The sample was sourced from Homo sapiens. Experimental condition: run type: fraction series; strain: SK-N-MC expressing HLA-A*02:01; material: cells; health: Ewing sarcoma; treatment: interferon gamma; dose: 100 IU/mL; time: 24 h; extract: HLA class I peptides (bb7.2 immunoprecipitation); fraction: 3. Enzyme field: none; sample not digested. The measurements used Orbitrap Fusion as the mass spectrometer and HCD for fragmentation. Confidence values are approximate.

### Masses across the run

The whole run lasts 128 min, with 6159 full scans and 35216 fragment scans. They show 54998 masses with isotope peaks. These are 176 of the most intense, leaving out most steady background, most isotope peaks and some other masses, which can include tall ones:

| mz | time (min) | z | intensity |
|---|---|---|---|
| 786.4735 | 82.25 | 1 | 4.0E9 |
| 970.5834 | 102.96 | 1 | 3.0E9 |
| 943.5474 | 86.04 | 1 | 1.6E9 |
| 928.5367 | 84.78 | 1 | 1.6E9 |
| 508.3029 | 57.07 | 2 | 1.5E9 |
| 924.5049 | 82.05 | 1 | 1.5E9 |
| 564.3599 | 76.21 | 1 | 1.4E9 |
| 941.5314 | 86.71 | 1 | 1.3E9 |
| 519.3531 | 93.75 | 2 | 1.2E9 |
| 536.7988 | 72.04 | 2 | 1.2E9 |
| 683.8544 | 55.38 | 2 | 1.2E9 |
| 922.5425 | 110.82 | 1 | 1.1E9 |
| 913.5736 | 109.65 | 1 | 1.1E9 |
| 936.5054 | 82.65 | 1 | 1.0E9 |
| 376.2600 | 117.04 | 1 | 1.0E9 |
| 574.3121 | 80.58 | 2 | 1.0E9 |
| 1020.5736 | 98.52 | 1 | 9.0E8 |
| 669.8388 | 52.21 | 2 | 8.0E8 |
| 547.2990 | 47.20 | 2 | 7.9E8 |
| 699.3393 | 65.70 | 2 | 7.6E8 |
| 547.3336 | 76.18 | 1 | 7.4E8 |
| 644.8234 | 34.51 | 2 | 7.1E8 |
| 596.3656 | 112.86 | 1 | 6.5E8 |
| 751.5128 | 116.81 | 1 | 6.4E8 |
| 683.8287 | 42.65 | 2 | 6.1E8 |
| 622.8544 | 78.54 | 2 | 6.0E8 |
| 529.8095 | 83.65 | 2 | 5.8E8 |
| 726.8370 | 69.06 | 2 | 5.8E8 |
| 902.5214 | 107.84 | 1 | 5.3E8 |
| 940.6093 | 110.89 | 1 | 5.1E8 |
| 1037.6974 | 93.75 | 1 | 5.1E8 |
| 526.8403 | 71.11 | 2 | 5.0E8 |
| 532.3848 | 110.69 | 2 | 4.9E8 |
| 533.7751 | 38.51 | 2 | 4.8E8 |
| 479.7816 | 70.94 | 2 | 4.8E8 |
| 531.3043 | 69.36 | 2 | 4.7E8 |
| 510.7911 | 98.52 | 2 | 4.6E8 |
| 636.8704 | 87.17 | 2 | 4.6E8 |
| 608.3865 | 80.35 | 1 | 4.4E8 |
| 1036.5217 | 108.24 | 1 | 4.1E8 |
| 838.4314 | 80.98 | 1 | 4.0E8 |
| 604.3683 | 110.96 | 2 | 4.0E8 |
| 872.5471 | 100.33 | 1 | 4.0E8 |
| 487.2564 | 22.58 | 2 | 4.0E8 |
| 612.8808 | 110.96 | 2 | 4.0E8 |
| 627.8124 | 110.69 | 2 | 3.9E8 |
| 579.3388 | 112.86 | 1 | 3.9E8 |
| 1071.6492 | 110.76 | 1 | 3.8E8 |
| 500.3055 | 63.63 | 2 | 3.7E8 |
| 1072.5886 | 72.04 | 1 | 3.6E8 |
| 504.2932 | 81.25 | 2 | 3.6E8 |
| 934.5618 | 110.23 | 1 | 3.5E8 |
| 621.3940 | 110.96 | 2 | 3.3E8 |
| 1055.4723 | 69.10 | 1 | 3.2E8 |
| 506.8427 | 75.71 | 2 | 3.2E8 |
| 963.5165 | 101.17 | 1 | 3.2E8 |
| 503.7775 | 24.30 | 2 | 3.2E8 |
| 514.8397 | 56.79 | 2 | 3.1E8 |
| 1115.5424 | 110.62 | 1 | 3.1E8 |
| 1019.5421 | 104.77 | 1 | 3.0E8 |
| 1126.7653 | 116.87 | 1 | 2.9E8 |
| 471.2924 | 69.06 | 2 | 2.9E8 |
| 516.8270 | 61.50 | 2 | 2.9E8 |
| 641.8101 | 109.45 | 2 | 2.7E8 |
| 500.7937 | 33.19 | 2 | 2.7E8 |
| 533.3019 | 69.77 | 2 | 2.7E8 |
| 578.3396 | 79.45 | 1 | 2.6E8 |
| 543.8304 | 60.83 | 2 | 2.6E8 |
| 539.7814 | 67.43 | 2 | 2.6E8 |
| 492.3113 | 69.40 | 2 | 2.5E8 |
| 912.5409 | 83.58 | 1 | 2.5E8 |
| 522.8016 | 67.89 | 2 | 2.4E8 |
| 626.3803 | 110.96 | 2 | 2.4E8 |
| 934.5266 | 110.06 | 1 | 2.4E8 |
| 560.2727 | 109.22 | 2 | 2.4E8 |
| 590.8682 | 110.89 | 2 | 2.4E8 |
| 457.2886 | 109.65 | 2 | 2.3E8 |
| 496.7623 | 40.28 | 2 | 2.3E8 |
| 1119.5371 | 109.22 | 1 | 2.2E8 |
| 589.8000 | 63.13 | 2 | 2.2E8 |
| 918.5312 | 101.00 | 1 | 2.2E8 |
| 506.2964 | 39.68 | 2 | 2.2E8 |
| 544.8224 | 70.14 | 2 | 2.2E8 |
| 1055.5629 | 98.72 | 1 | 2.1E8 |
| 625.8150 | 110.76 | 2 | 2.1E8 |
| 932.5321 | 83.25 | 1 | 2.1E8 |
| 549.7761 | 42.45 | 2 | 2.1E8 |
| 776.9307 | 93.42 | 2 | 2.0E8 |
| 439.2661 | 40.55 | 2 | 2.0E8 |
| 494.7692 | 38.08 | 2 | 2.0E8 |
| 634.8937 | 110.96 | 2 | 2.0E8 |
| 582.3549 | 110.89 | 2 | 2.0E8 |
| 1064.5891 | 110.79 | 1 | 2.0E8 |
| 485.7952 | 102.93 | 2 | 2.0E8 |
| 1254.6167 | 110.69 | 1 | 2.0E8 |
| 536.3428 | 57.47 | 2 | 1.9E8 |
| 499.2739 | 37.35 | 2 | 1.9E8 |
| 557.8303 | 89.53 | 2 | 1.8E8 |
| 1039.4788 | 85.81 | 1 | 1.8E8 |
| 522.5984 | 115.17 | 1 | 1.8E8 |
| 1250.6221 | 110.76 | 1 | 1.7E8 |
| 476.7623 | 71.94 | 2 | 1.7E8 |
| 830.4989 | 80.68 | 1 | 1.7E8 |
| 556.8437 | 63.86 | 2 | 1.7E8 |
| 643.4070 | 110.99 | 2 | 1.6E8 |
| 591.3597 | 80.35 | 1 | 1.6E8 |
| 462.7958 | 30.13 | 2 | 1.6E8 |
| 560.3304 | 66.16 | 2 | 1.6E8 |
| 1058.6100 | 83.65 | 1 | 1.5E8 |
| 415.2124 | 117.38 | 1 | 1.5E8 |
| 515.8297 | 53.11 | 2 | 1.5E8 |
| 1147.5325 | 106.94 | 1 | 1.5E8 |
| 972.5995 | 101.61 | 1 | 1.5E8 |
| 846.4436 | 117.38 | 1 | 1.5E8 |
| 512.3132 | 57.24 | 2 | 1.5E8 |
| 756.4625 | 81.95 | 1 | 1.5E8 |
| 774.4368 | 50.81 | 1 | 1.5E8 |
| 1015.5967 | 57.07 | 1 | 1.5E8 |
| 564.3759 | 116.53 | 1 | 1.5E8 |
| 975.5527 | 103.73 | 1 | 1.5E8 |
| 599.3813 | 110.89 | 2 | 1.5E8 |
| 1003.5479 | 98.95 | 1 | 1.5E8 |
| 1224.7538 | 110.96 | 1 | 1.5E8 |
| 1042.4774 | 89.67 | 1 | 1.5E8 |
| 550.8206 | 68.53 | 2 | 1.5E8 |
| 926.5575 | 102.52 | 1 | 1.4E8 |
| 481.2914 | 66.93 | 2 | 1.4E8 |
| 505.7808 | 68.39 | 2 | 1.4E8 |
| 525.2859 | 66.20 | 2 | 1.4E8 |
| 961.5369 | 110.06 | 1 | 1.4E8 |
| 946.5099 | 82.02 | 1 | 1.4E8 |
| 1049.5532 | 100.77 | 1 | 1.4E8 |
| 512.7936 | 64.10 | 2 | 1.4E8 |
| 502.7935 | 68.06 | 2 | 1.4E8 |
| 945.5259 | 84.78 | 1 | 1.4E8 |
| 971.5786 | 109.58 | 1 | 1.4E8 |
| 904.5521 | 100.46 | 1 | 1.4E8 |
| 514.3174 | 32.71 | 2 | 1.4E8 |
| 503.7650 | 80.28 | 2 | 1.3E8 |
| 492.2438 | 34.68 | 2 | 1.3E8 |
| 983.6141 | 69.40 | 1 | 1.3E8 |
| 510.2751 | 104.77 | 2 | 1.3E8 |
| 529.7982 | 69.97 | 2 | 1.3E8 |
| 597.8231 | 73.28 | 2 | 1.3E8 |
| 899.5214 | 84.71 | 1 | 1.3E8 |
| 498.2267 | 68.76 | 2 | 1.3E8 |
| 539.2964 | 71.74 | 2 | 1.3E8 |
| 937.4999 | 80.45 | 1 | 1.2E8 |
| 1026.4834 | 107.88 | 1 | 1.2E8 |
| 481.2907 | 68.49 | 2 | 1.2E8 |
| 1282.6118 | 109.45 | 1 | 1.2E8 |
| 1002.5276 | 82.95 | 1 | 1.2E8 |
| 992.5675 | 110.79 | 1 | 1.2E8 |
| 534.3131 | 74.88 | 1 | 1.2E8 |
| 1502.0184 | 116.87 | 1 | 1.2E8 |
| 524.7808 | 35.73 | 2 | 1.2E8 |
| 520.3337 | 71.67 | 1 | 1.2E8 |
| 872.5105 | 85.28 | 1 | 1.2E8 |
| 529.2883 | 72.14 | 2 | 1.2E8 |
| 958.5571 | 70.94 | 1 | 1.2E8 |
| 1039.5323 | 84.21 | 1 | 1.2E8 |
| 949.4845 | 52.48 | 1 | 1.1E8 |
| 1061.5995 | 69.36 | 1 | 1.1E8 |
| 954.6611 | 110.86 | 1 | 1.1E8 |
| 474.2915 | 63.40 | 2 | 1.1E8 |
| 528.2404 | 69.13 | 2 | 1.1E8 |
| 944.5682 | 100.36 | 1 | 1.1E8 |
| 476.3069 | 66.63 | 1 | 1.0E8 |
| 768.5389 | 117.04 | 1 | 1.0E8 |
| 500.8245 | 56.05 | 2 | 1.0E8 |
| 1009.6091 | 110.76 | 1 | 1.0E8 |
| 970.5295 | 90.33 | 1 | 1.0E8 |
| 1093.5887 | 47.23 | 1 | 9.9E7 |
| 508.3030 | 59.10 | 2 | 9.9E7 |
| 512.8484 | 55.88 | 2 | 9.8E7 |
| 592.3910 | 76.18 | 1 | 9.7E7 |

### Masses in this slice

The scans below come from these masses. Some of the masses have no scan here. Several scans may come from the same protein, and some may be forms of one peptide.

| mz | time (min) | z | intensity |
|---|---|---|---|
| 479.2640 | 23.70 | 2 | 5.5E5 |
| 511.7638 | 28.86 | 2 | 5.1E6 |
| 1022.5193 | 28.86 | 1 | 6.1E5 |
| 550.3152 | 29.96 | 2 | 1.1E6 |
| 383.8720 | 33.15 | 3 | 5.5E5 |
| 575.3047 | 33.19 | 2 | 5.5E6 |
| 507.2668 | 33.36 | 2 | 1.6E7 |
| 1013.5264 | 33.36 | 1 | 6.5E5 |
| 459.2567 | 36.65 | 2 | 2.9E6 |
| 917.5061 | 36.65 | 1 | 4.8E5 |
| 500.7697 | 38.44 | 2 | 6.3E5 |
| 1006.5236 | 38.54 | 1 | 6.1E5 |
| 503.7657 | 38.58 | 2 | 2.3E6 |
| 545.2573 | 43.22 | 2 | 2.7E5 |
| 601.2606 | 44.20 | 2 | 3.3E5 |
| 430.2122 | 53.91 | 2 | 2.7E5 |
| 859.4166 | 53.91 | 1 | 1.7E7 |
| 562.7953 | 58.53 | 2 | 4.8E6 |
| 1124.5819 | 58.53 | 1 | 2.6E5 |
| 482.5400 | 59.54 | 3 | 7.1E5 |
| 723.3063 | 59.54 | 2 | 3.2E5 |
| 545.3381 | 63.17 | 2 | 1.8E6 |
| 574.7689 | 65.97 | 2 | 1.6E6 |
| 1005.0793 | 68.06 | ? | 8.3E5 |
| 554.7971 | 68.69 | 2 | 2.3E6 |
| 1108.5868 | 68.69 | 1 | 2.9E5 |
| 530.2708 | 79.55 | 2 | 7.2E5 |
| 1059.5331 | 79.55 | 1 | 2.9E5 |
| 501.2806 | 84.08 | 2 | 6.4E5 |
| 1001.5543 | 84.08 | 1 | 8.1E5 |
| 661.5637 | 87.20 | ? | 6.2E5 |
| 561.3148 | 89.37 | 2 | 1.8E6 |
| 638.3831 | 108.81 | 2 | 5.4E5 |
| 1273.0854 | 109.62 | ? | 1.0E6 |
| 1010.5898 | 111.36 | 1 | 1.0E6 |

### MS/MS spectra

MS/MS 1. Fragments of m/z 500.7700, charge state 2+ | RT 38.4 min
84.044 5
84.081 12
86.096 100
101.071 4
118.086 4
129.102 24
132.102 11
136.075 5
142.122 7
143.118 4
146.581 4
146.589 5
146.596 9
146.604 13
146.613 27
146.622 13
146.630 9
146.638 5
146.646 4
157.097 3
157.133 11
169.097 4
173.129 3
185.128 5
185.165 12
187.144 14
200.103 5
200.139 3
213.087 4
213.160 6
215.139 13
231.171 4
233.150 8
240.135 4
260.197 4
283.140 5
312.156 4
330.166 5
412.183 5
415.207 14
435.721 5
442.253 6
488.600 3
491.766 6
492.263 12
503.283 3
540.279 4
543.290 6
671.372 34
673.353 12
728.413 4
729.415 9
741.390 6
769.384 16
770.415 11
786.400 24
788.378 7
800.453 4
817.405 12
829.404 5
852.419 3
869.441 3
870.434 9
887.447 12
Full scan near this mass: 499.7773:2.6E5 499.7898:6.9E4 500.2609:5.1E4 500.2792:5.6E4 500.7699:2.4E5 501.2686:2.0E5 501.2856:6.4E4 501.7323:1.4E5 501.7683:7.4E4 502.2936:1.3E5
Best match: ITDPANEKL (prob. 0.99)
Ion assignments:
imm(E-H2O)	84.044
imm(K-NH3)	84.081
imm(L/I)	86.096
y1	132.102
internal PA	169.097
a2	187.144
internal DP	213.087
b2	215.139
y2	260.197
internal PAN	283.140
b3-H2O	312.156
b3	330.166
internal PANE	412.183
parent-H2O^2	491.766
y4	503.283
internal PANEK	540.279
y6	671.372
y7	786.400
b8	869.441
y8	887.447

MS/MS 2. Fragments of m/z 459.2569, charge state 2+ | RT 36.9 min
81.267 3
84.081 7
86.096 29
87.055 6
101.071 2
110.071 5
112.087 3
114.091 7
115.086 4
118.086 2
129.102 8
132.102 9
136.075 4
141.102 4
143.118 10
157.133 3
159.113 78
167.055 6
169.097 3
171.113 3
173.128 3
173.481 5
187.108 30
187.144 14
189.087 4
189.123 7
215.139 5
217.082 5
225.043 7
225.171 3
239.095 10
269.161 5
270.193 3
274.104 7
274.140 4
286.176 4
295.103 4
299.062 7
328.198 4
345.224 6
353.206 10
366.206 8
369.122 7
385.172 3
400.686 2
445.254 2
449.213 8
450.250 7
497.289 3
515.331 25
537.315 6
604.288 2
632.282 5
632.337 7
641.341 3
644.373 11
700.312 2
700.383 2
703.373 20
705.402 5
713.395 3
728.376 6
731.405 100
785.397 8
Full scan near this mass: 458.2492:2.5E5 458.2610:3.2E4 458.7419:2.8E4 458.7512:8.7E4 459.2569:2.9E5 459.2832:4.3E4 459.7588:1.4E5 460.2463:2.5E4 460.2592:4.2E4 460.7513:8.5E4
Best match: SVSEGIRAV (prob. 0.99)
Ion assignments:
imm(L/I)	86.096
imm(R-NH3)	112.087
y1	118.086
a2	159.113
b2-H2O	169.097
y2-H2O	171.113
b2	187.108
internal SE-CO	189.087
y2	189.123
internal SE	217.082
internal IR	270.193
internal SEG	274.104
b3	274.140
y3-NH3	328.198
y3	345.224
y7^2	366.206
b4-H2O	385.172
parent-H2O^2	450.250
y5	515.331
y6	644.373
y7-H2O	713.395
y7	731.405

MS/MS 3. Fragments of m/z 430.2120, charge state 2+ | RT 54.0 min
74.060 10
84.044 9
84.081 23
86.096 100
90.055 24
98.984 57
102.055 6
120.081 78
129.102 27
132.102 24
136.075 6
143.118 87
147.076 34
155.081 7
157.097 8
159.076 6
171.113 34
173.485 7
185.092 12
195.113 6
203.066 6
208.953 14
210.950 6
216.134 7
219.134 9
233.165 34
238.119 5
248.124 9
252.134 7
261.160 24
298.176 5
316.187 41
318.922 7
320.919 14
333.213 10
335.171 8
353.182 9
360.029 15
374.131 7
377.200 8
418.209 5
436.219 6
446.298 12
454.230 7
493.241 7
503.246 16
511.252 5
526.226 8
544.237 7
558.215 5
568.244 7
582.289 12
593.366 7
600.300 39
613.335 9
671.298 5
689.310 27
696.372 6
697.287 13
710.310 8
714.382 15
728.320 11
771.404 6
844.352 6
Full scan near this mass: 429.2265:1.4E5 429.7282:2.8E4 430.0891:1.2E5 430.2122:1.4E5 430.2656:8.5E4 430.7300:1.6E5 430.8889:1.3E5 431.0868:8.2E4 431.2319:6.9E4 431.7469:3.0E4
Best match: GLSDGNPSL (prob. 0.98)
Ion assignments:
imm(L/I)	86.096
y1	132.102
a2	143.118
b2	171.113
y2	219.134
y3-H2O	298.176
y3	316.187
internal SDGN	374.131
b6-H2O	526.226
b6	544.237
y7-H2O	671.298
y7	689.310
b8-H2O	710.310
b8	728.320
Probably mixed in: FLPPGTTGA/2 at m/z 430.73, with y1 90.055, y2 147.076, y3 248.124, b2 261.160, y6 503.246, y7 600.300, b6 613.335, b7 714.382, b8 771.404

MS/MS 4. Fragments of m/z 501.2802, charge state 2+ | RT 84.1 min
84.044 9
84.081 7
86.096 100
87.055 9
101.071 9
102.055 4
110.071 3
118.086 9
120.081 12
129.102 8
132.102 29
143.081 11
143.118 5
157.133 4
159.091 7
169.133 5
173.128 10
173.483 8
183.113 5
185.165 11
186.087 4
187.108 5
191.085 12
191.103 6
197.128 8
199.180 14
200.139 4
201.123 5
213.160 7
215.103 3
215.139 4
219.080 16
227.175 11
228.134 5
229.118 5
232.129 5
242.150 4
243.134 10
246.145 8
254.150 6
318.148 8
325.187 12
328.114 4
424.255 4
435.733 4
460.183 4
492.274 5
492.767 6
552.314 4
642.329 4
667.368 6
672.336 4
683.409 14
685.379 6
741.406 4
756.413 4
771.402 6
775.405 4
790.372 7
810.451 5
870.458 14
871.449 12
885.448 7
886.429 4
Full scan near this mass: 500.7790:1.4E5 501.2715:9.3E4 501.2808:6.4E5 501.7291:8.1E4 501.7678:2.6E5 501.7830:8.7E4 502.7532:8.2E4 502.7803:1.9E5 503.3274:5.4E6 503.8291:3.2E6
Best match: LLEESIANL (prob. 0.95)
Ion assignments:
imm(E-H2O)	84.044
imm(L/I)	86.096
imm(N)	87.055
imm(E)	102.055
y1	132.102
a2	199.180
b2	227.175
y2-H2O	228.134
y2-NH3	229.118
y2	246.145
parent-H2O^2	492.274
parent-NH3^2	492.767
b6-H2O	667.368
b6	685.379
b7	756.413
b8	870.458

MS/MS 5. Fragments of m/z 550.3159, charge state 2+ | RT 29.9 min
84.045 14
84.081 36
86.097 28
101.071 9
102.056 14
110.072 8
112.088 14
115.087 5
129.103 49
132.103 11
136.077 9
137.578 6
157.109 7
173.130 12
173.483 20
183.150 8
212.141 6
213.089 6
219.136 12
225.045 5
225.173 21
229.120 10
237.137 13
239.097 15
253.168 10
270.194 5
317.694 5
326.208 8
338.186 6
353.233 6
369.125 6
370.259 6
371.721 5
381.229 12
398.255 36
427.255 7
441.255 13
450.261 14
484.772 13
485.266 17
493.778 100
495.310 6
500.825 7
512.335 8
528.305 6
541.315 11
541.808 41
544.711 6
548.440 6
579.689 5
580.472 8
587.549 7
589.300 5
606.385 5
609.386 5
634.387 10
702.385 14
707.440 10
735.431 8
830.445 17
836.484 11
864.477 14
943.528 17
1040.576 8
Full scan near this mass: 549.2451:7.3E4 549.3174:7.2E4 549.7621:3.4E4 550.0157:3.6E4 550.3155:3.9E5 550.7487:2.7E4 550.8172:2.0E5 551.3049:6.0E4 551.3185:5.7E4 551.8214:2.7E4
Best match: RLQPRTESL (prob. 0.99)
Ion assignments:
imm(E-H2O)	84.045
imm(L/I)	86.097
imm(Q)	101.071
imm(E)	102.056
imm(R-NH3)	112.088
y1	132.103
y2	219.136
b2-NH3	253.168
b2	270.194
b5-NH3^2	317.694
b5^2	326.208
a3	370.259
b3-NH3	381.229
b3	398.255
b7^2	441.255
b8^2	484.772
b4	495.310
parent-H2O^2	541.315
parent-NH3^2	541.808
b5-NH3	634.387
y6	702.385
b6-NH3	735.431
y7	830.445
b7-NH3	864.477
y8	943.528

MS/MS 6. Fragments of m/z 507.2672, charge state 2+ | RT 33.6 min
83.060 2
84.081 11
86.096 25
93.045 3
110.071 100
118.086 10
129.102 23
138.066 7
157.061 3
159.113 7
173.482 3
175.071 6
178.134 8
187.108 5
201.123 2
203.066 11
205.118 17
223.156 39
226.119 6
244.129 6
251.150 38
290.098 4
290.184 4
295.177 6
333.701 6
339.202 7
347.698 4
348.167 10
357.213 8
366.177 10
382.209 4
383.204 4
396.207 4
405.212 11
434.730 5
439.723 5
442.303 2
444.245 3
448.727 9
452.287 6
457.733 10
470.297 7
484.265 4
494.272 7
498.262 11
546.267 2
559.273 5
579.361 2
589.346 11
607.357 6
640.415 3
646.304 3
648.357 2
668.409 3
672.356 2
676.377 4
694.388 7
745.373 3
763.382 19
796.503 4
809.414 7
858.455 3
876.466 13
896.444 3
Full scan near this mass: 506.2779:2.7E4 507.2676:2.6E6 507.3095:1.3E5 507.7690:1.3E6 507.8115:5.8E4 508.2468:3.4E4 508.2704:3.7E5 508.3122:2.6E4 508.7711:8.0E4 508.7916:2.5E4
Best match: HLDKISDSV (prob. 0.99)
Ion assignments:
imm(K-NH3)	84.081
imm(L/I)	86.096
imm(H)	110.071
y1	118.086
internal SD-CO	175.071
y2-H2O	187.108
internal IS	201.123
internal SD	203.066
y2	205.118
a2	223.156
internal DK	244.129
b2	251.150
internal SDS	290.098
b5-H2O^2	295.177
b6^2	347.698
b3-H2O	348.167
internal LDK	357.213
b3	366.177
b7-H2O^2	396.207
b7^2	405.212
b8-H2O^2	439.723
internal DKIS	444.245
b8^2	448.727
internal LDKI	470.297
b4	494.272
parent-H2O^2	498.262
a5	579.361
b5-H2O	589.346
b5	607.357
y6	648.357
b6-H2O	676.377
b6	694.388
y7-H2O	745.373
y7	763.382
b7	809.414
y8-H2O	858.455
y8	876.466
b8	896.444

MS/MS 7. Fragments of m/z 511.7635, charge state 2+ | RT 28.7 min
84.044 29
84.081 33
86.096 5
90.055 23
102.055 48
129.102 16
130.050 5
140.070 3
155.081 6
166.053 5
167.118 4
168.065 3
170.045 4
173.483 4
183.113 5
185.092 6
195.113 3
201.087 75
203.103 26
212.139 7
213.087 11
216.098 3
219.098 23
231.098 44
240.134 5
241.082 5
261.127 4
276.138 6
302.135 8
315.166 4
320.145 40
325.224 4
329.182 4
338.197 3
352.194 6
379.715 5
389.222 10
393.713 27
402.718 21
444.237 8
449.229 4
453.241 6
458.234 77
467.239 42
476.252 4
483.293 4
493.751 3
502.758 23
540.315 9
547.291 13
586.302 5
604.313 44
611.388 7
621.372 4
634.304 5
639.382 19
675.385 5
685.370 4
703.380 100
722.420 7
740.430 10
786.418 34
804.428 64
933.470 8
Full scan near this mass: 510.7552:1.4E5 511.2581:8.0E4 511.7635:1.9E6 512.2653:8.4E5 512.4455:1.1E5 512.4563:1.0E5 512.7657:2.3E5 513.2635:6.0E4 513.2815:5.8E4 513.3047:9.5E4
Best match: KM(+15.99)LSAGVTEA (prob. 0.99)
Ion assignments:
imm(E-H2O)	84.044
imm(K-NH3)	84.081
imm(L/I)	86.096
y1	90.055
imm(E)	102.055
y2-H2O	201.087
internal TE-CO	203.103
b2-CH4SO	212.139
internal TE-H2O	213.087
internal SAG	216.098
y2	219.098
internal TE	231.098
internal M(+15.99)L	261.127
b2	276.138
y3-H2O	302.135
internal SAGV	315.166
y3	320.145
b3-CH4SO	325.224
internal LSAG	329.182
b7^2	352.194
b3	389.222
b8-H2O^2	393.713
b8^2	402.718
b9^2	467.239
b4	476.252
b5-CH4SO	483.293
parent-H2O^2	502.758
b6-CH4SO	540.315
b5	547.291
b6-H2O	586.302
b6	604.313
y7	634.304
b7-CH4SO	639.382
a7	675.385
b7-H2O	685.370
b7	703.380
b8-CH4SO	740.430
b8-H2O	786.418
b8	804.428
b9	933.470

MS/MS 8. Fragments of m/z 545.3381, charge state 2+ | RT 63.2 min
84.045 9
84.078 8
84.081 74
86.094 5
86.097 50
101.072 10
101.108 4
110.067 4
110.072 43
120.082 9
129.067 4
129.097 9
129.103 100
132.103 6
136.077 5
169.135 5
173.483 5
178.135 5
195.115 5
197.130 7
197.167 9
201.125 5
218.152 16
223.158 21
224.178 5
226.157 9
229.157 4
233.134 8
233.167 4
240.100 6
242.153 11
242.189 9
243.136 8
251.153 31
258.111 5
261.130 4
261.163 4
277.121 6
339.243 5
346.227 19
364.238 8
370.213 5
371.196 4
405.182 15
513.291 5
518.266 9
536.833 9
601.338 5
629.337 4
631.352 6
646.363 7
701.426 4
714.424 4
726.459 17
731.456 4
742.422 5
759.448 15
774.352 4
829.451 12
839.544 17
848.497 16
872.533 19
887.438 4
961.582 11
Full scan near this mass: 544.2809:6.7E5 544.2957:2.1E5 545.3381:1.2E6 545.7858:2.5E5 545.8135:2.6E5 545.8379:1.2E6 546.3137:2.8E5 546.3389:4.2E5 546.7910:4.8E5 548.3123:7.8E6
Best match: KLFEQILKA (prob. 0.99)
Ion assignments:
imm(E-H2O)	84.045
imm(K-NH3)	84.081
imm(L/I)	86.097
imm(Q)	101.072
a1	101.108
imm(F)	120.082
y2-NH3	201.125
y2	218.152
b2-H2O	224.178
b2	242.189
internal EQI	371.196
internal FEQ	405.182
internal LFEQ	518.266
parent-NH3^2	536.833
b5-NH3	629.337
b5	646.363
y6	701.426
a6	731.456
b6-NH3	742.422
b6	759.448
y7	848.497
b7	872.533
y8	961.582

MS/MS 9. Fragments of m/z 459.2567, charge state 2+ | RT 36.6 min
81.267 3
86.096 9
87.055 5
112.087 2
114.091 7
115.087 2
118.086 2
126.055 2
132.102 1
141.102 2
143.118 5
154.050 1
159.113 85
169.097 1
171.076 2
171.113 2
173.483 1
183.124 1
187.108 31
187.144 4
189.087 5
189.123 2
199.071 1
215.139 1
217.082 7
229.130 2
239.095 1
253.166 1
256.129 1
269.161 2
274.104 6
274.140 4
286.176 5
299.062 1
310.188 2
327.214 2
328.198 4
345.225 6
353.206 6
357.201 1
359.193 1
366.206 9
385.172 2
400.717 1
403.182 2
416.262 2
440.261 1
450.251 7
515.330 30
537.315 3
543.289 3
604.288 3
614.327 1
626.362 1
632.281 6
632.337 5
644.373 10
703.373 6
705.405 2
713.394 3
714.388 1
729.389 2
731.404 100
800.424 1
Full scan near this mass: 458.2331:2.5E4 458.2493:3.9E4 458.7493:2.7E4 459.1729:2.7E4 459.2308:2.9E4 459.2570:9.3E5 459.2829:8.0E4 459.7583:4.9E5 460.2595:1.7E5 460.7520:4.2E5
Same precursor as scan 2 and at about the same time. The peaks in common include scan 2's b3, y1, y2, y3, y5, y6, y7 and y7^2.
Best match: SVSEGIRAV (prob. 0.99)
Ion assignments:
imm(L/I)	86.096
imm(R-NH3)	112.087
y1	118.086
a2	159.113
b2-H2O	169.097
y2-H2O	171.113
b2	187.108
internal SE-CO	189.087
y2	189.123
internal SE-H2O	199.071
internal SE	217.082
b3-H2O	256.129
internal SEG	274.104
b3	274.140
y3-H2O	327.214
y3-NH3	328.198
y3	345.225
y7-H2O^2	357.201
y7^2	366.206
b4-H2O	385.172
b8^2	400.717
b4	403.182
parent-H2O^2	450.251
y5	515.330
y6-H2O	626.362
y6	644.373
y7-H2O	713.394
b7	729.389
y7	731.404
b8	800.424

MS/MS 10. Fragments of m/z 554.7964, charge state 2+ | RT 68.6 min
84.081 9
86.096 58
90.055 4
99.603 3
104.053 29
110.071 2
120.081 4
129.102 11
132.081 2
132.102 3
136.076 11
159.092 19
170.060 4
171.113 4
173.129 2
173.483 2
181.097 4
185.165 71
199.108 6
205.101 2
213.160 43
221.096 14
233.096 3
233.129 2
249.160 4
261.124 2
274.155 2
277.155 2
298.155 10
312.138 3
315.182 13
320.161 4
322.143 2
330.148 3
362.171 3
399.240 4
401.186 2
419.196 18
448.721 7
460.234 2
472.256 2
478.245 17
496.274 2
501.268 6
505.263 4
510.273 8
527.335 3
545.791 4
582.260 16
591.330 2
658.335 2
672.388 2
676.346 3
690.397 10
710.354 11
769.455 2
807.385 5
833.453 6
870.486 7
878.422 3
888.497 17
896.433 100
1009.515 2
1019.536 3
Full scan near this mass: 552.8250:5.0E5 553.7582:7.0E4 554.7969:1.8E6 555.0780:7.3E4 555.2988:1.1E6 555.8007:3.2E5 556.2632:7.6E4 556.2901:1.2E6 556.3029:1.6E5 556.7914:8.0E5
Best match: VIWKYPTMA (prob. 0.99)
Ion assignments:
imm(K-NH3)	84.081
imm(L/I)	86.096
y1	90.055
imm(M)	104.053
imm(Y)	136.076
imm(W)	159.092
internal PT-CO	171.113
internal PT-H2O	181.097
a2	185.165
internal PT	199.108
internal TM-CO	205.101
b2	213.160
y2	221.096
internal TM	233.096
internal YP-CO	233.129
internal YP	261.124
internal PTM-H2O	312.138
internal WK	315.182
y3	322.143
internal PTM	330.148
internal YPT	362.171
b3	399.240
y4-H2O	401.186
y4	419.196
y7^2	448.721
internal WKY	478.245
b8-H2O^2	501.268
y8^2	505.263
b8^2	510.273
b4	527.335
parent-H2O^2	545.791
y5	582.260
internal IWKY	591.330
b5-H2O	672.388
b5	690.397
y6	710.354
b7-H2O	870.486
y7-H2O	878.422
b7	888.497
y7	896.433
y8	1009.515
b8	1019.536

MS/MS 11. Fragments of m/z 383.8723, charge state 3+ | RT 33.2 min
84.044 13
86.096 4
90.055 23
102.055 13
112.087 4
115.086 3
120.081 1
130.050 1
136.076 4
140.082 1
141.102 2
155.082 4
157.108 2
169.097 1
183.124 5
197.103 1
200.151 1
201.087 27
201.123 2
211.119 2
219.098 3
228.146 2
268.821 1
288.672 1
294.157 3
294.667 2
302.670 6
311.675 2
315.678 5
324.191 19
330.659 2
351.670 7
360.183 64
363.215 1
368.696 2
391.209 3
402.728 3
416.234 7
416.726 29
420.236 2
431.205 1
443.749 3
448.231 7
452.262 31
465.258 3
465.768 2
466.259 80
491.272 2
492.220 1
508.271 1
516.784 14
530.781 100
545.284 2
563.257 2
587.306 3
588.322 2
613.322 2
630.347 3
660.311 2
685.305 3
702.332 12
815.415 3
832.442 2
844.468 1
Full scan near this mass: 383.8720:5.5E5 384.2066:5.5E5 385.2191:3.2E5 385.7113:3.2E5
Best match: RAYGRDIVEA (prob. 0.99)
Ion assignments:
imm(E-H2O)	84.044
imm(L/I)	86.096
y1	90.055
imm(E)	102.055
imm(R-NH3)	112.087
imm(Y)	136.076
a2	200.151
y2-H2O	201.087
b2-NH3	211.119
y2	219.098
b2	228.146
b5-NH3^2	294.157
b5^2	302.670
b6-NH3^2	351.670
b6^2	360.183
a3	363.215
b3	391.209
b7^2	416.726
a4	420.236
b4-NH3	431.205
b4	448.231
b8^2	466.259
internal YGRD	492.220
b9^2	530.781
b5-NH3	587.306
b6-NH3	702.332
b7-NH3	815.415
b7	832.442

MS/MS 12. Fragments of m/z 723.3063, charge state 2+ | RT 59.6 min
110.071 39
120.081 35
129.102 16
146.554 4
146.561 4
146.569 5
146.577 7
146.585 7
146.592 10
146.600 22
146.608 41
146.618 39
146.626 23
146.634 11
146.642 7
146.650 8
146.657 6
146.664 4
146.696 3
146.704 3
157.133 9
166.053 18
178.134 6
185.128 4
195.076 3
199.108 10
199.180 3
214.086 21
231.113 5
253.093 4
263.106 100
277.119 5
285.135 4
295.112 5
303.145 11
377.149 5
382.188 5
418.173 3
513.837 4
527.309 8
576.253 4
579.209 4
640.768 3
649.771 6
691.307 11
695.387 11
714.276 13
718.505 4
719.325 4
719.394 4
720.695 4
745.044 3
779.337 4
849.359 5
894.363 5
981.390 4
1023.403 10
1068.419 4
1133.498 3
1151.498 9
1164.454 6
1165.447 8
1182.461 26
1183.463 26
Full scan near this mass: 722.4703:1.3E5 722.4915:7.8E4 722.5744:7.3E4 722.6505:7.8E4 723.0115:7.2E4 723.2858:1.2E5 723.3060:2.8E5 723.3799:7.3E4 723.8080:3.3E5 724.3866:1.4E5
Best match: FM(+15.99)KEDFDVDHF (prob. 0.99)
Ion assignments:
imm(H)	110.071
imm(F)	120.081
b2-CH4SO	231.113
y2-H2O	285.135
b2	295.112
y2	303.145
y3	418.173
y9^2	576.253
b10^2	640.768
y10^2	649.771
parent-CH4SO^2	691.307
y6	779.337
y7	894.363
y8	1023.403
y9-H2O	1133.498
y9	1151.498

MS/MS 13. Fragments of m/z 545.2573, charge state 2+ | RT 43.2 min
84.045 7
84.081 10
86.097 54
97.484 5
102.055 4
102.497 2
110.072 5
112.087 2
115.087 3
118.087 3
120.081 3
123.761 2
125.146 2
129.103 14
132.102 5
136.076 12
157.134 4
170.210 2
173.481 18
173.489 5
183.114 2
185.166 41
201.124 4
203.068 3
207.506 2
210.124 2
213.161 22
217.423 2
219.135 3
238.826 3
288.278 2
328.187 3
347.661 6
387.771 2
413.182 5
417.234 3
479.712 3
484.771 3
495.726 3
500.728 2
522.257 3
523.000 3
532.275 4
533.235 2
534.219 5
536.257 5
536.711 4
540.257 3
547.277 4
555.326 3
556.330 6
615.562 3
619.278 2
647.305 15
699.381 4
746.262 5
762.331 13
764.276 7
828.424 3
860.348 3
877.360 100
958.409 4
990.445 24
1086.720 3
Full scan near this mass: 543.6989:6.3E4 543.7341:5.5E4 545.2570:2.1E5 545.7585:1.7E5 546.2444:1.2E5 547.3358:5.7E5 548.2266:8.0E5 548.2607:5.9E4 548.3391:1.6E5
Best match: VLDDDREDL (prob. 0.99)
Ion assignments:
imm(E-H2O)	84.045
imm(L/I)	86.097
imm(E)	102.055
imm(R-NH3)	112.087
y1	132.102
a2	185.166
b2	213.161
b3	328.187
b8^2	479.712
y8^2	495.726
y4	532.275
parent-H2O^2	536.257
y5	647.305
y6	762.331
y7	877.360
b8	958.409
y8	990.445

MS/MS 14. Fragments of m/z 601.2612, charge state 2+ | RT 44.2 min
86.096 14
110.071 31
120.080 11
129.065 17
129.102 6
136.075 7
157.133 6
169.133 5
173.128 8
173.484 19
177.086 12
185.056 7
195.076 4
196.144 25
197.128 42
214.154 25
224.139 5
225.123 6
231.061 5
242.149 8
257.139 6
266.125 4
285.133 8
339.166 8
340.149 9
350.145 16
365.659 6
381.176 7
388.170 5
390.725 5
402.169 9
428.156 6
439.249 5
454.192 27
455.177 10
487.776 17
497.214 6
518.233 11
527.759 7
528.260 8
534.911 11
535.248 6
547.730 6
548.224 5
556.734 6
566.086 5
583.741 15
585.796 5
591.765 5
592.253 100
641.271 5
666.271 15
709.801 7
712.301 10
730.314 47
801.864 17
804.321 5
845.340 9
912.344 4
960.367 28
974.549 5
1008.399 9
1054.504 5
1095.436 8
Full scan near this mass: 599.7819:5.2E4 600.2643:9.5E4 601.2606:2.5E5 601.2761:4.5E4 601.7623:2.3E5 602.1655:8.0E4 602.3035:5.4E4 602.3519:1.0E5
Best match: QIDDPDHFGSA (prob. 0.99)
Ion assignments:
imm(L/I)	86.096
imm(H)	110.071
imm(F)	120.080
y2	177.086
a2	214.154
b2-H2O	224.139
b2-NH3	225.123
internal DD	231.061
b2	242.149
internal HF-CO	257.139
internal HF	285.133
b3-H2O	339.166
b3-NH3	340.149
internal PDH	350.145
y7^2	365.659
y4	381.176
b7-H2O^2	402.169
b4-H2O	454.192
b4-NH3	455.177
internal PDHF	497.214
y5	518.233
b10-H2O^2	547.730
b10-NH3^2	548.224
b10^2	556.734
parent-H2O^2	592.253
internal PDHFGS	641.271
b6-H2O	666.271
y7-H2O	712.301
y7	730.314
b7-NH3	804.321
y8	845.340
y9	960.367
b9-NH3	1008.399
b10-NH3	1095.436

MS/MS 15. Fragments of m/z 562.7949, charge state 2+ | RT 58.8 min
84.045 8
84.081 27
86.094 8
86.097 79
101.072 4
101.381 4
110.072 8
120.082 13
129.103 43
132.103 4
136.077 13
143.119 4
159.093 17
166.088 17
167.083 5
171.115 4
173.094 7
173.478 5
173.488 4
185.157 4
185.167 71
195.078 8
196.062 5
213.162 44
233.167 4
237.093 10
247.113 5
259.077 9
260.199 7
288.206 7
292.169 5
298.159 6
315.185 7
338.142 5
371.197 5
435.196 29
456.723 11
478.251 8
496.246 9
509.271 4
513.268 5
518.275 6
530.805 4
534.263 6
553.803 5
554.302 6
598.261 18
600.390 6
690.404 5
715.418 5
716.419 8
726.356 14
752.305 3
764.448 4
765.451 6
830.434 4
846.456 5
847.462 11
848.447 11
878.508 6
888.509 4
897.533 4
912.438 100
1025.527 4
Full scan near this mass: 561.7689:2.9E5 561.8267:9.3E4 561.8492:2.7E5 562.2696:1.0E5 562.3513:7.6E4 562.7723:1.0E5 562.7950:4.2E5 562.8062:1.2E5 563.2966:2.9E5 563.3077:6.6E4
Against scan 10, the neutral mass is about 16.00 Da heavier. Shared peaks include scan 10's b2, b5 and b7. Shifted by that mass, divided by the ion's charge: scan 10's b8^2 to 518.275, y2 to 237.093, y3 to 338.142, y4 to 435.196, y5 to 598.261.
Best match: VIWKYPTM(+15.99)A (prob. 0.99)
Ion assignments:
imm(K-NH3)	84.081
imm(L/I)	86.097
imm(Y)	136.077
imm(W)	159.093
y2-CH4SO	173.094
a2	185.167
b2	213.162
y2	237.093
internal KY	292.169
internal WK	315.185
y3	338.142
y4-CH4SO	371.197
y4	435.196
y7^2	456.723
internal WKY	478.251
b8-H2O^2	509.271
y8^2	513.268
b8^2	518.275
y5-CH4SO	534.263
y5	598.261
b5	690.404
y6	726.356
b7	888.509
y7	912.438
y8	1025.527

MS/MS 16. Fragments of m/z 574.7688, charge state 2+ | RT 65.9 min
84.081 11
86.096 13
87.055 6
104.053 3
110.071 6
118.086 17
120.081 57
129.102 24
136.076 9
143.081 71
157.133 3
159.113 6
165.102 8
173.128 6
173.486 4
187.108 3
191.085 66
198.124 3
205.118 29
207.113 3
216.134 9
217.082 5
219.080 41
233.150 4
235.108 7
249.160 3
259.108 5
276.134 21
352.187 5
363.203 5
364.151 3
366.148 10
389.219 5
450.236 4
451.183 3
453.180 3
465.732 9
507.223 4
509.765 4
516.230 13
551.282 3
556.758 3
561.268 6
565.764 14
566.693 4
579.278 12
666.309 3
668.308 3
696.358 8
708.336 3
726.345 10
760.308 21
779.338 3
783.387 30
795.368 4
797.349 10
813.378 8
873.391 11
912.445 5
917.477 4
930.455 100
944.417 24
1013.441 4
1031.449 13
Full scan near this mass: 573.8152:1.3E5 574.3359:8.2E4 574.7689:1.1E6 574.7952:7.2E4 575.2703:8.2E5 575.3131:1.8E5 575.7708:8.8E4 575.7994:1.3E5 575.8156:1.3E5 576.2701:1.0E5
Best match: SMFSKSEFSV (prob. 0.99)
Ion assignments:
imm(K-NH3)	84.081
imm(M)	104.053
y1	118.086
imm(F)	120.081
y2-H2O	187.108
a2	191.085
internal SK-H2O	198.124
y2	205.118
internal FS-CO	207.113
internal SK	216.134
internal SE	217.082
b2	219.080
internal FS	235.108
y3	352.187
internal FSK	363.203
internal SEF	364.151
b3	366.148
internal FSKS	450.236
internal SEFS	451.183
b4	453.180
y8^2	465.732
b9-H2O^2	507.223
b9^2	516.230
parent-H2O^2	565.764
b6	668.308
y6	696.358
b7-H2O	779.338
y7	783.387
b7	797.349
y8-H2O	912.445
y8	930.455
b8	944.417
b9-H2O	1013.441
b9	1031.449

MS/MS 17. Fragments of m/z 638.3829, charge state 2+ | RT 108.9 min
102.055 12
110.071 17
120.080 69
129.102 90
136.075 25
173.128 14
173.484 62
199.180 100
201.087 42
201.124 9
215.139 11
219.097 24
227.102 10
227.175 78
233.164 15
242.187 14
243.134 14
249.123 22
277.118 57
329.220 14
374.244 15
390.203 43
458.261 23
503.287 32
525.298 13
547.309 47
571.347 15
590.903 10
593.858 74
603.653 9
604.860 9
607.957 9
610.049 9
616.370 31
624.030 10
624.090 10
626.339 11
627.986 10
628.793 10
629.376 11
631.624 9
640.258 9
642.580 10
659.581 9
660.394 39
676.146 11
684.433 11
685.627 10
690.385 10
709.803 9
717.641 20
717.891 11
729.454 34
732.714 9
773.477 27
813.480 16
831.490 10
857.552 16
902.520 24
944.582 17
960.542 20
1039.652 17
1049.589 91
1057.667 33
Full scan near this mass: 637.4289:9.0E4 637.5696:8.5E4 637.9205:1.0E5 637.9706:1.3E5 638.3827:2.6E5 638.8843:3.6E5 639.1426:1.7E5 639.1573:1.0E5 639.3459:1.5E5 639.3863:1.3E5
Best match: ILFELLKSLEA (prob. 0.99)
Ion assignments:
imm(E)	102.055
imm(F)	120.080
internal SL-CO	173.128
a2	199.180
y2-H2O	201.087
internal SL	201.124
internal EL-CO	215.139
y2	219.097
b2	227.175
internal LK	242.187
internal EL	243.134
internal FE-CO	249.123
internal FE	277.118
internal LKS	329.220
b3	374.244
internal LFE	390.203
internal KSLE	458.261
b4	503.287
y9^2	525.298
y5	547.309
b10^2	593.858
b5	616.370
parent-H2O^2	629.376
y6	660.394
b6	729.454
y7	773.477
b7	857.552
y8	902.520
b8	944.582
b9-H2O	1039.652
y9	1049.589
b9	1057.667

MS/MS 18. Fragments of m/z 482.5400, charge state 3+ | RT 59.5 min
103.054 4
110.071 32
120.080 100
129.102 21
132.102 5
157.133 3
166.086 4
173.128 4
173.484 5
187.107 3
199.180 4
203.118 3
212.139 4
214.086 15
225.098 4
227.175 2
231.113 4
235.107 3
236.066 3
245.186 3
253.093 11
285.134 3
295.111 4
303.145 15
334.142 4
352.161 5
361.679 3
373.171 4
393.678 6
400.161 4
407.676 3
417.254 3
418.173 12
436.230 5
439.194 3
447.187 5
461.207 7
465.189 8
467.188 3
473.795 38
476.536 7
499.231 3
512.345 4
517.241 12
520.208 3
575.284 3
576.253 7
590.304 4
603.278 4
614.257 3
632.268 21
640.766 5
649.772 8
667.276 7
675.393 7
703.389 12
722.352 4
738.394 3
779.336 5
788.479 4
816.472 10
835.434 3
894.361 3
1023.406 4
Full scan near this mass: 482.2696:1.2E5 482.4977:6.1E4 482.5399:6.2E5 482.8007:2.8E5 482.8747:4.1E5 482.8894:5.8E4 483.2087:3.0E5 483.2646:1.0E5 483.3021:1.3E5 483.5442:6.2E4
The same neutral mass as scan 12, in a different charge state and at about the same time. The peaks in common include scan 12's b10^2, y2, y3, y6, y7, y8, y9^2 and y10^2.
Best match: FM(+15.99)KEDFDVDHF (prob. 0.99)
Ion assignments:
imm(H)	110.071
imm(F)	120.080
y1	166.086
internal DH-CO	225.098
b2-CH4SO	231.113
internal DH	253.093
y2-H2O	285.134
b2	295.111
y2	303.145
b5^2	334.142
internal VDH	352.161
internal KED	373.171
y3-H2O	400.161
b6^2	407.676
y3	418.173
parent-CH4SO^3	461.207
b7^2	465.189
internal DVDH	467.188
parent-H2O^3	476.536
y4-H2O	499.231
y4	517.241
internal M(+15.99)KED	520.208
y9^2	576.253
b5-CH4SO	603.278
y5-H2O	614.257
y5	632.268
b10^2	640.766
y10^2	649.772
b5	667.276
y6	779.336
y7	894.361
y8	1023.406

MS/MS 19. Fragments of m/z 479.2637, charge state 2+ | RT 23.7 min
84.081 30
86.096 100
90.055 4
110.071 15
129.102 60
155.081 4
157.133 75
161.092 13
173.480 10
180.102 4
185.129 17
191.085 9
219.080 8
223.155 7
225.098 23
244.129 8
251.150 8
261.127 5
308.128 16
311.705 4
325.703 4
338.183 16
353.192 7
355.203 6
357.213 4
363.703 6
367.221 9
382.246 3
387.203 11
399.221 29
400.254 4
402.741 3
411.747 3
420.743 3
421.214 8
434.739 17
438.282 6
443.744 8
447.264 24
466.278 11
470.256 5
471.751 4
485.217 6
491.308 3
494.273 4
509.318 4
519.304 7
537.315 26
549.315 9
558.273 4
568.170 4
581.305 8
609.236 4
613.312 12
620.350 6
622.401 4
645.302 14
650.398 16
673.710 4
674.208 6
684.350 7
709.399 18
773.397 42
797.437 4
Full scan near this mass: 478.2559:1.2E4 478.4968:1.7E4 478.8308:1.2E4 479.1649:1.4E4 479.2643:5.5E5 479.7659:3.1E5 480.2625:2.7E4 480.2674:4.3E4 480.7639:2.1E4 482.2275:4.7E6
Best match: ALKSHIM(+15.99)AA (prob. 0.99)
Ion assignments:
imm(K-NH3)	84.081
imm(L/I)	86.096
y1	90.055
imm(H)	110.071
a2	157.133
y2	161.092
b2	185.129
internal M(+15.99)A-CO	191.085
internal M(+15.99)A	219.080
internal HI-CO	223.155
internal SH	225.098
y3-CH4SO	244.129
internal HI	251.150
internal IM(+15.99)	261.127
y3	308.128
b6^2	325.703
internal SHI	338.183
internal KSH	353.192
y7-CH4SO^2	355.203
y4-CH4SO	357.213
b4-H2O	382.246
y7^2	387.203
b7^2	399.221
b4	400.254
y8-CH4SO^2	411.747
y4	421.214
b8^2	434.739
y8^2	443.744
parent-CH4SO^2	447.264
internal LKSH	466.278
parent-H2O^2	470.256
internal SHIM(+15.99)	485.217
y5-CH4SO	494.273
a5	509.318
b5-H2O	519.304
b5	537.315
y5	558.273
y6-CH4SO	581.305
a6	622.401
y6	645.302
b6	650.398
y7-CH4SO	709.399
y7	773.397
b7	797.437

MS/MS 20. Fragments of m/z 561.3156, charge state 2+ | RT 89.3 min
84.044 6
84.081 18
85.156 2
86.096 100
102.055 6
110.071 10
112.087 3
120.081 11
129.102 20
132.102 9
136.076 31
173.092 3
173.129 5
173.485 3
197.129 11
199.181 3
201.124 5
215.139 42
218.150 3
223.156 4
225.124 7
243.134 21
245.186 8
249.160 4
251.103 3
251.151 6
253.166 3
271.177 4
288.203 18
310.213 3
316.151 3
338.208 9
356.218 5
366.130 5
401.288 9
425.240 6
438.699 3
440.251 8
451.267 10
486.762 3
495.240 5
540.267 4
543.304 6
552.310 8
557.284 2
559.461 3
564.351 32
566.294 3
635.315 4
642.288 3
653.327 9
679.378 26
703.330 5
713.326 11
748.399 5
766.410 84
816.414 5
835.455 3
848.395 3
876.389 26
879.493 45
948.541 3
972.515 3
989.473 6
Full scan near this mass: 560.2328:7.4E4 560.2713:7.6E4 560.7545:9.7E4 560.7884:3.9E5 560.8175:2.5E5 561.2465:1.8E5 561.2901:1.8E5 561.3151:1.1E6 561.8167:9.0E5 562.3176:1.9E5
Best match: ELLSDYIRL (prob. 0.99)
Ion assignments:
imm(E-H2O)	84.044
imm(L/I)	86.096
a1	102.055
imm(R-NH3)	112.087
y1	132.102
imm(Y)	136.076
internal LS-CO	173.129
internal LS	201.124
a2	215.139
b2-H2O	225.124
b2	243.134
y2-NH3	271.177
y2	288.203
internal LSD	316.151
b3-H2O	338.208
b3	356.218
internal SDY	366.130
y3	401.288
b4-H2O	425.240
y7^2	440.251
b8-H2O^2	486.762
b5-H2O	540.267
parent-H2O^2	552.310
y4	564.351
y5	679.378
b6-H2O	703.330
y6-H2O	748.399
y6	766.410
b7-H2O	816.414
y7	879.493
b8-H2O	972.515
Probably mixed in: HLFEDAYLL/2 at m/z 560.79, with y2 245.186, b2 251.151, b5 642.288, b6 713.326, b7 876.389, b8 989.473

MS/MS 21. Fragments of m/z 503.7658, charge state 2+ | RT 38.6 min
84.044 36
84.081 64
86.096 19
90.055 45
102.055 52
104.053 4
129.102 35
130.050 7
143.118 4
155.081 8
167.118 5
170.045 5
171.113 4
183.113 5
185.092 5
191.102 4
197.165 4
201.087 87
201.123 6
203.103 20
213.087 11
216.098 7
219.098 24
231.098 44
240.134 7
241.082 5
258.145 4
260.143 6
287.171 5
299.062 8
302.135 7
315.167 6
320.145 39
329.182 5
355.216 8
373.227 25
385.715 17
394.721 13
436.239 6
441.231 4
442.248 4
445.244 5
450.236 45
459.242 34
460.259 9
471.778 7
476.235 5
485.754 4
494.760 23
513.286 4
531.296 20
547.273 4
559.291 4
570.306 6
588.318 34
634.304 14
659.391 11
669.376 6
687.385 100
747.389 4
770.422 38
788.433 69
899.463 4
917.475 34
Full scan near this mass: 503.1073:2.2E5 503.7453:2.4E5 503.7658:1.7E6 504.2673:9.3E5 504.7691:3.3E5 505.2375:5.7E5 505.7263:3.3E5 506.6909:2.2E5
Relative to scan 7, the neutral mass is about 16.00 Da lighter. The peaks in common include scan 7's y1, y2, y3 and y7. Shifted by that mass: scan 7's b2 to 260.143, b3 to 373.227, b4 to 460.259, b5 to 531.296, b6 to 588.318.
Best match: KMLSAGVTEA (prob. 0.99)
Ion assignments:
imm(E-H2O)	84.044
imm(K-NH3)	84.081
imm(L/I)	86.096
y1	90.055
imm(E)	102.055
imm(M)	104.053
internal LS-H2O	183.113
y2-H2O	201.087
internal LS	201.123
internal TE-CO	203.103
internal TE-H2O	213.087
internal SAG	216.098
y2	219.098
internal TE	231.098
internal GVT-H2O	240.134
internal GVT	258.145
b2	260.143
y3-H2O	302.135
internal SAGV	315.167
y3	320.145
internal LSAG	329.182
b3-H2O	355.216
b3	373.227
b8-H2O^2	385.715
b8^2	394.721
b4-H2O	442.248
b9-H2O^2	450.236
b9^2	459.242
b4	460.259
y5	476.235
parent-H2O^2	494.760
b5-H2O	513.286
b5	531.296
y6	547.273
b6-H2O	570.306
b6	588.318
y7	634.304
a7	659.391
b7-H2O	669.376
b7	687.385
y8	747.389
b8-H2O	770.422
b8	788.433
b9-H2O	899.463
b9	917.475

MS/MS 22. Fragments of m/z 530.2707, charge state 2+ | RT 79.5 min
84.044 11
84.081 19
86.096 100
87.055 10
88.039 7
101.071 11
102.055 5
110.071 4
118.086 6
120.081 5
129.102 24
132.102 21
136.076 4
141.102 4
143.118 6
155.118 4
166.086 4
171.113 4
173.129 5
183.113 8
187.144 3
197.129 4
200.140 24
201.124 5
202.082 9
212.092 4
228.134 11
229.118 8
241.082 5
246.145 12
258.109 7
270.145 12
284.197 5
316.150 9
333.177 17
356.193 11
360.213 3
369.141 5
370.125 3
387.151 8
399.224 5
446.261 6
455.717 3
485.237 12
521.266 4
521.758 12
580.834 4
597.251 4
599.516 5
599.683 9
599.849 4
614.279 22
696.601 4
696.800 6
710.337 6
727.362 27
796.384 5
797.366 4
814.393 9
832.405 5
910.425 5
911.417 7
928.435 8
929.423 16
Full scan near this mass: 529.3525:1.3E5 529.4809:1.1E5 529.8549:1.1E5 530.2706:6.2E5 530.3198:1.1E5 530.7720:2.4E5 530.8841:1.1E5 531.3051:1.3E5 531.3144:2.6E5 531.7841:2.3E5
Best match: NLQEEISNL (prob. 0.99)
Ion assignments:
imm(E-H2O)	84.044
imm(L/I)	86.096
a1	87.055
imm(Q)	101.071
imm(E)	102.055
y1	132.102
internal IS-CO	173.129
internal IS-H2O	183.113
a2	200.140
internal IS	201.124
internal SN	202.082
b2	228.134
y2-NH3	229.118
y2	246.145
internal QE	258.109
y3-NH3	316.150
y3	333.177
b3	356.193
internal QEE-H2O	369.141
internal QEE	387.151
y4	446.261
b4	485.237
parent-H2O^2	521.266
parent-NH3^2	521.758
b5-NH3	597.251
b5	614.279
b6-NH3	710.337
b6	727.362
b7-H2O	796.384
b7-NH3	797.366
b7	814.393
y7	832.405
b8-H2O	910.425
b8-NH3	911.417
b8	928.435

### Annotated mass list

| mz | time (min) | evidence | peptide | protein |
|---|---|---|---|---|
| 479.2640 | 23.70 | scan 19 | ALKSHIM(+15.99)AA | CCT5 |
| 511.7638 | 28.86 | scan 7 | KM(+15.99)LSAGVTEA | RAP1GDS1 |
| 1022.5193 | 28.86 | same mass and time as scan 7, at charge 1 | KM(+15.99)LSAGVTEA | RAP1GDS1 |
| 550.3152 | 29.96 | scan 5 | RLQPRTESL | DHX37 |
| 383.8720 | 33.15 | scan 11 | RAYGRDIVEA | GLUL |
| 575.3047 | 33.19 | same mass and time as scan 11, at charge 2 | RAYGRDIVEA | GLUL |
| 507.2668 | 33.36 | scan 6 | HLDKISDSV | CCT5 |
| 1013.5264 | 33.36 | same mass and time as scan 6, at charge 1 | HLDKISDSV | CCT5 |
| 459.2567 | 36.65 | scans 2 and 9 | SVSEGIRAV | COG2 |
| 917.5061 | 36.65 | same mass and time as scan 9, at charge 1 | SVSEGIRAV | COG2 |
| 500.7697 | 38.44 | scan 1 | ITDPANEKL | RAP1GDS1 |
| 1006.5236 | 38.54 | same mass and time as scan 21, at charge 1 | KMLSAGVTEA | RAP1GDS1 |
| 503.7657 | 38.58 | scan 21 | KMLSAGVTEA | RAP1GDS1 |
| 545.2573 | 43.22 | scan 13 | VLDDDREDL | SNX2 |
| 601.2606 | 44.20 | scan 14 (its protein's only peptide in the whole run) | QIDDPDHFGSA | STON2 (rests on one peptide) |
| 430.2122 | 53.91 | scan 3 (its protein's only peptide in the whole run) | GLSDGNPSL | MSANTD2 (rests on one peptide) |
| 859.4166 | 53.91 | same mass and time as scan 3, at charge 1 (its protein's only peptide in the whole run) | GLSDGNPSL | MSANTD2 (rests on one peptide) |
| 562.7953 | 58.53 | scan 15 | VIWKYPTM(+15.99)A | CDC20 |
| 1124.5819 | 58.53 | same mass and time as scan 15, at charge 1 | VIWKYPTM(+15.99)A | CDC20 |
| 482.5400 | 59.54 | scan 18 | FM(+15.99)KEDFDVDHF | COG2 |
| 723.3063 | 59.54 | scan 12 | FM(+15.99)KEDFDVDHF | COG2 |
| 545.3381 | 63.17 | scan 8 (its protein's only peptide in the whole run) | KLFEQILKA | CAMK1D (or a close relative) (rests on one peptide) |
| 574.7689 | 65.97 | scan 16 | SMFSKSEFSV | SNX2 |
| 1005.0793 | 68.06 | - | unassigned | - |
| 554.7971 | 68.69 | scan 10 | VIWKYPTMA | CDC20 |
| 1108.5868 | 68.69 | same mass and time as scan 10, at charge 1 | VIWKYPTMA | CDC20 |
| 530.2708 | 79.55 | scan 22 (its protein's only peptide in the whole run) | NLQEEISNL | MYH15 (rests on one peptide) |
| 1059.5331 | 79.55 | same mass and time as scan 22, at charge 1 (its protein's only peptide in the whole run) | NLQEEISNL | MYH15 (rests on one peptide) |
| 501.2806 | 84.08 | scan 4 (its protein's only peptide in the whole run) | LLEESIANL | NR3C1 (rests on one peptide) |
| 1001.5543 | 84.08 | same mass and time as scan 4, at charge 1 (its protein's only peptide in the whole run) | LLEESIANL | NR3C1 (rests on one peptide) |
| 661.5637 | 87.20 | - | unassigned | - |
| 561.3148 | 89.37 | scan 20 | ELLSDYIRL | SNX2 (or a close relative) |
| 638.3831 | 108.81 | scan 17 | ILFELLKSLEA | GEMIN4 |
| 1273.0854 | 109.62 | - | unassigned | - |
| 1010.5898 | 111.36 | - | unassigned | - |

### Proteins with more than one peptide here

- Scans 1, 7 and 21: 2 peptides of Rap1 GTPase-GDP dissociation stimulator 1 (RAP1GDS1, P52306). These scans cover residues 146-154 and 397-406 of its 607 residues.
- Scans 2, 9, 12 and 18: 2 peptides of Conserved oligomeric Golgi complex subunit 2 (COG2, Q14746). These scans cover residues 22-32 and 105-113 of its 738 residues.
- Scans 6 and 19: 2 peptides of T-complex protein 1 subunit epsilon (CCT5, P48643). These scans cover residues 33-41 and 147-155 of its 541 residues.
- Scans 13, 16 and 20: 3 peptides of Sorting nexin-2 (SNX2, O60749). These scans cover residues 65-73, 171-180 and 391-399 of its 519 residues. 1 of the peptides could also come from a close relative.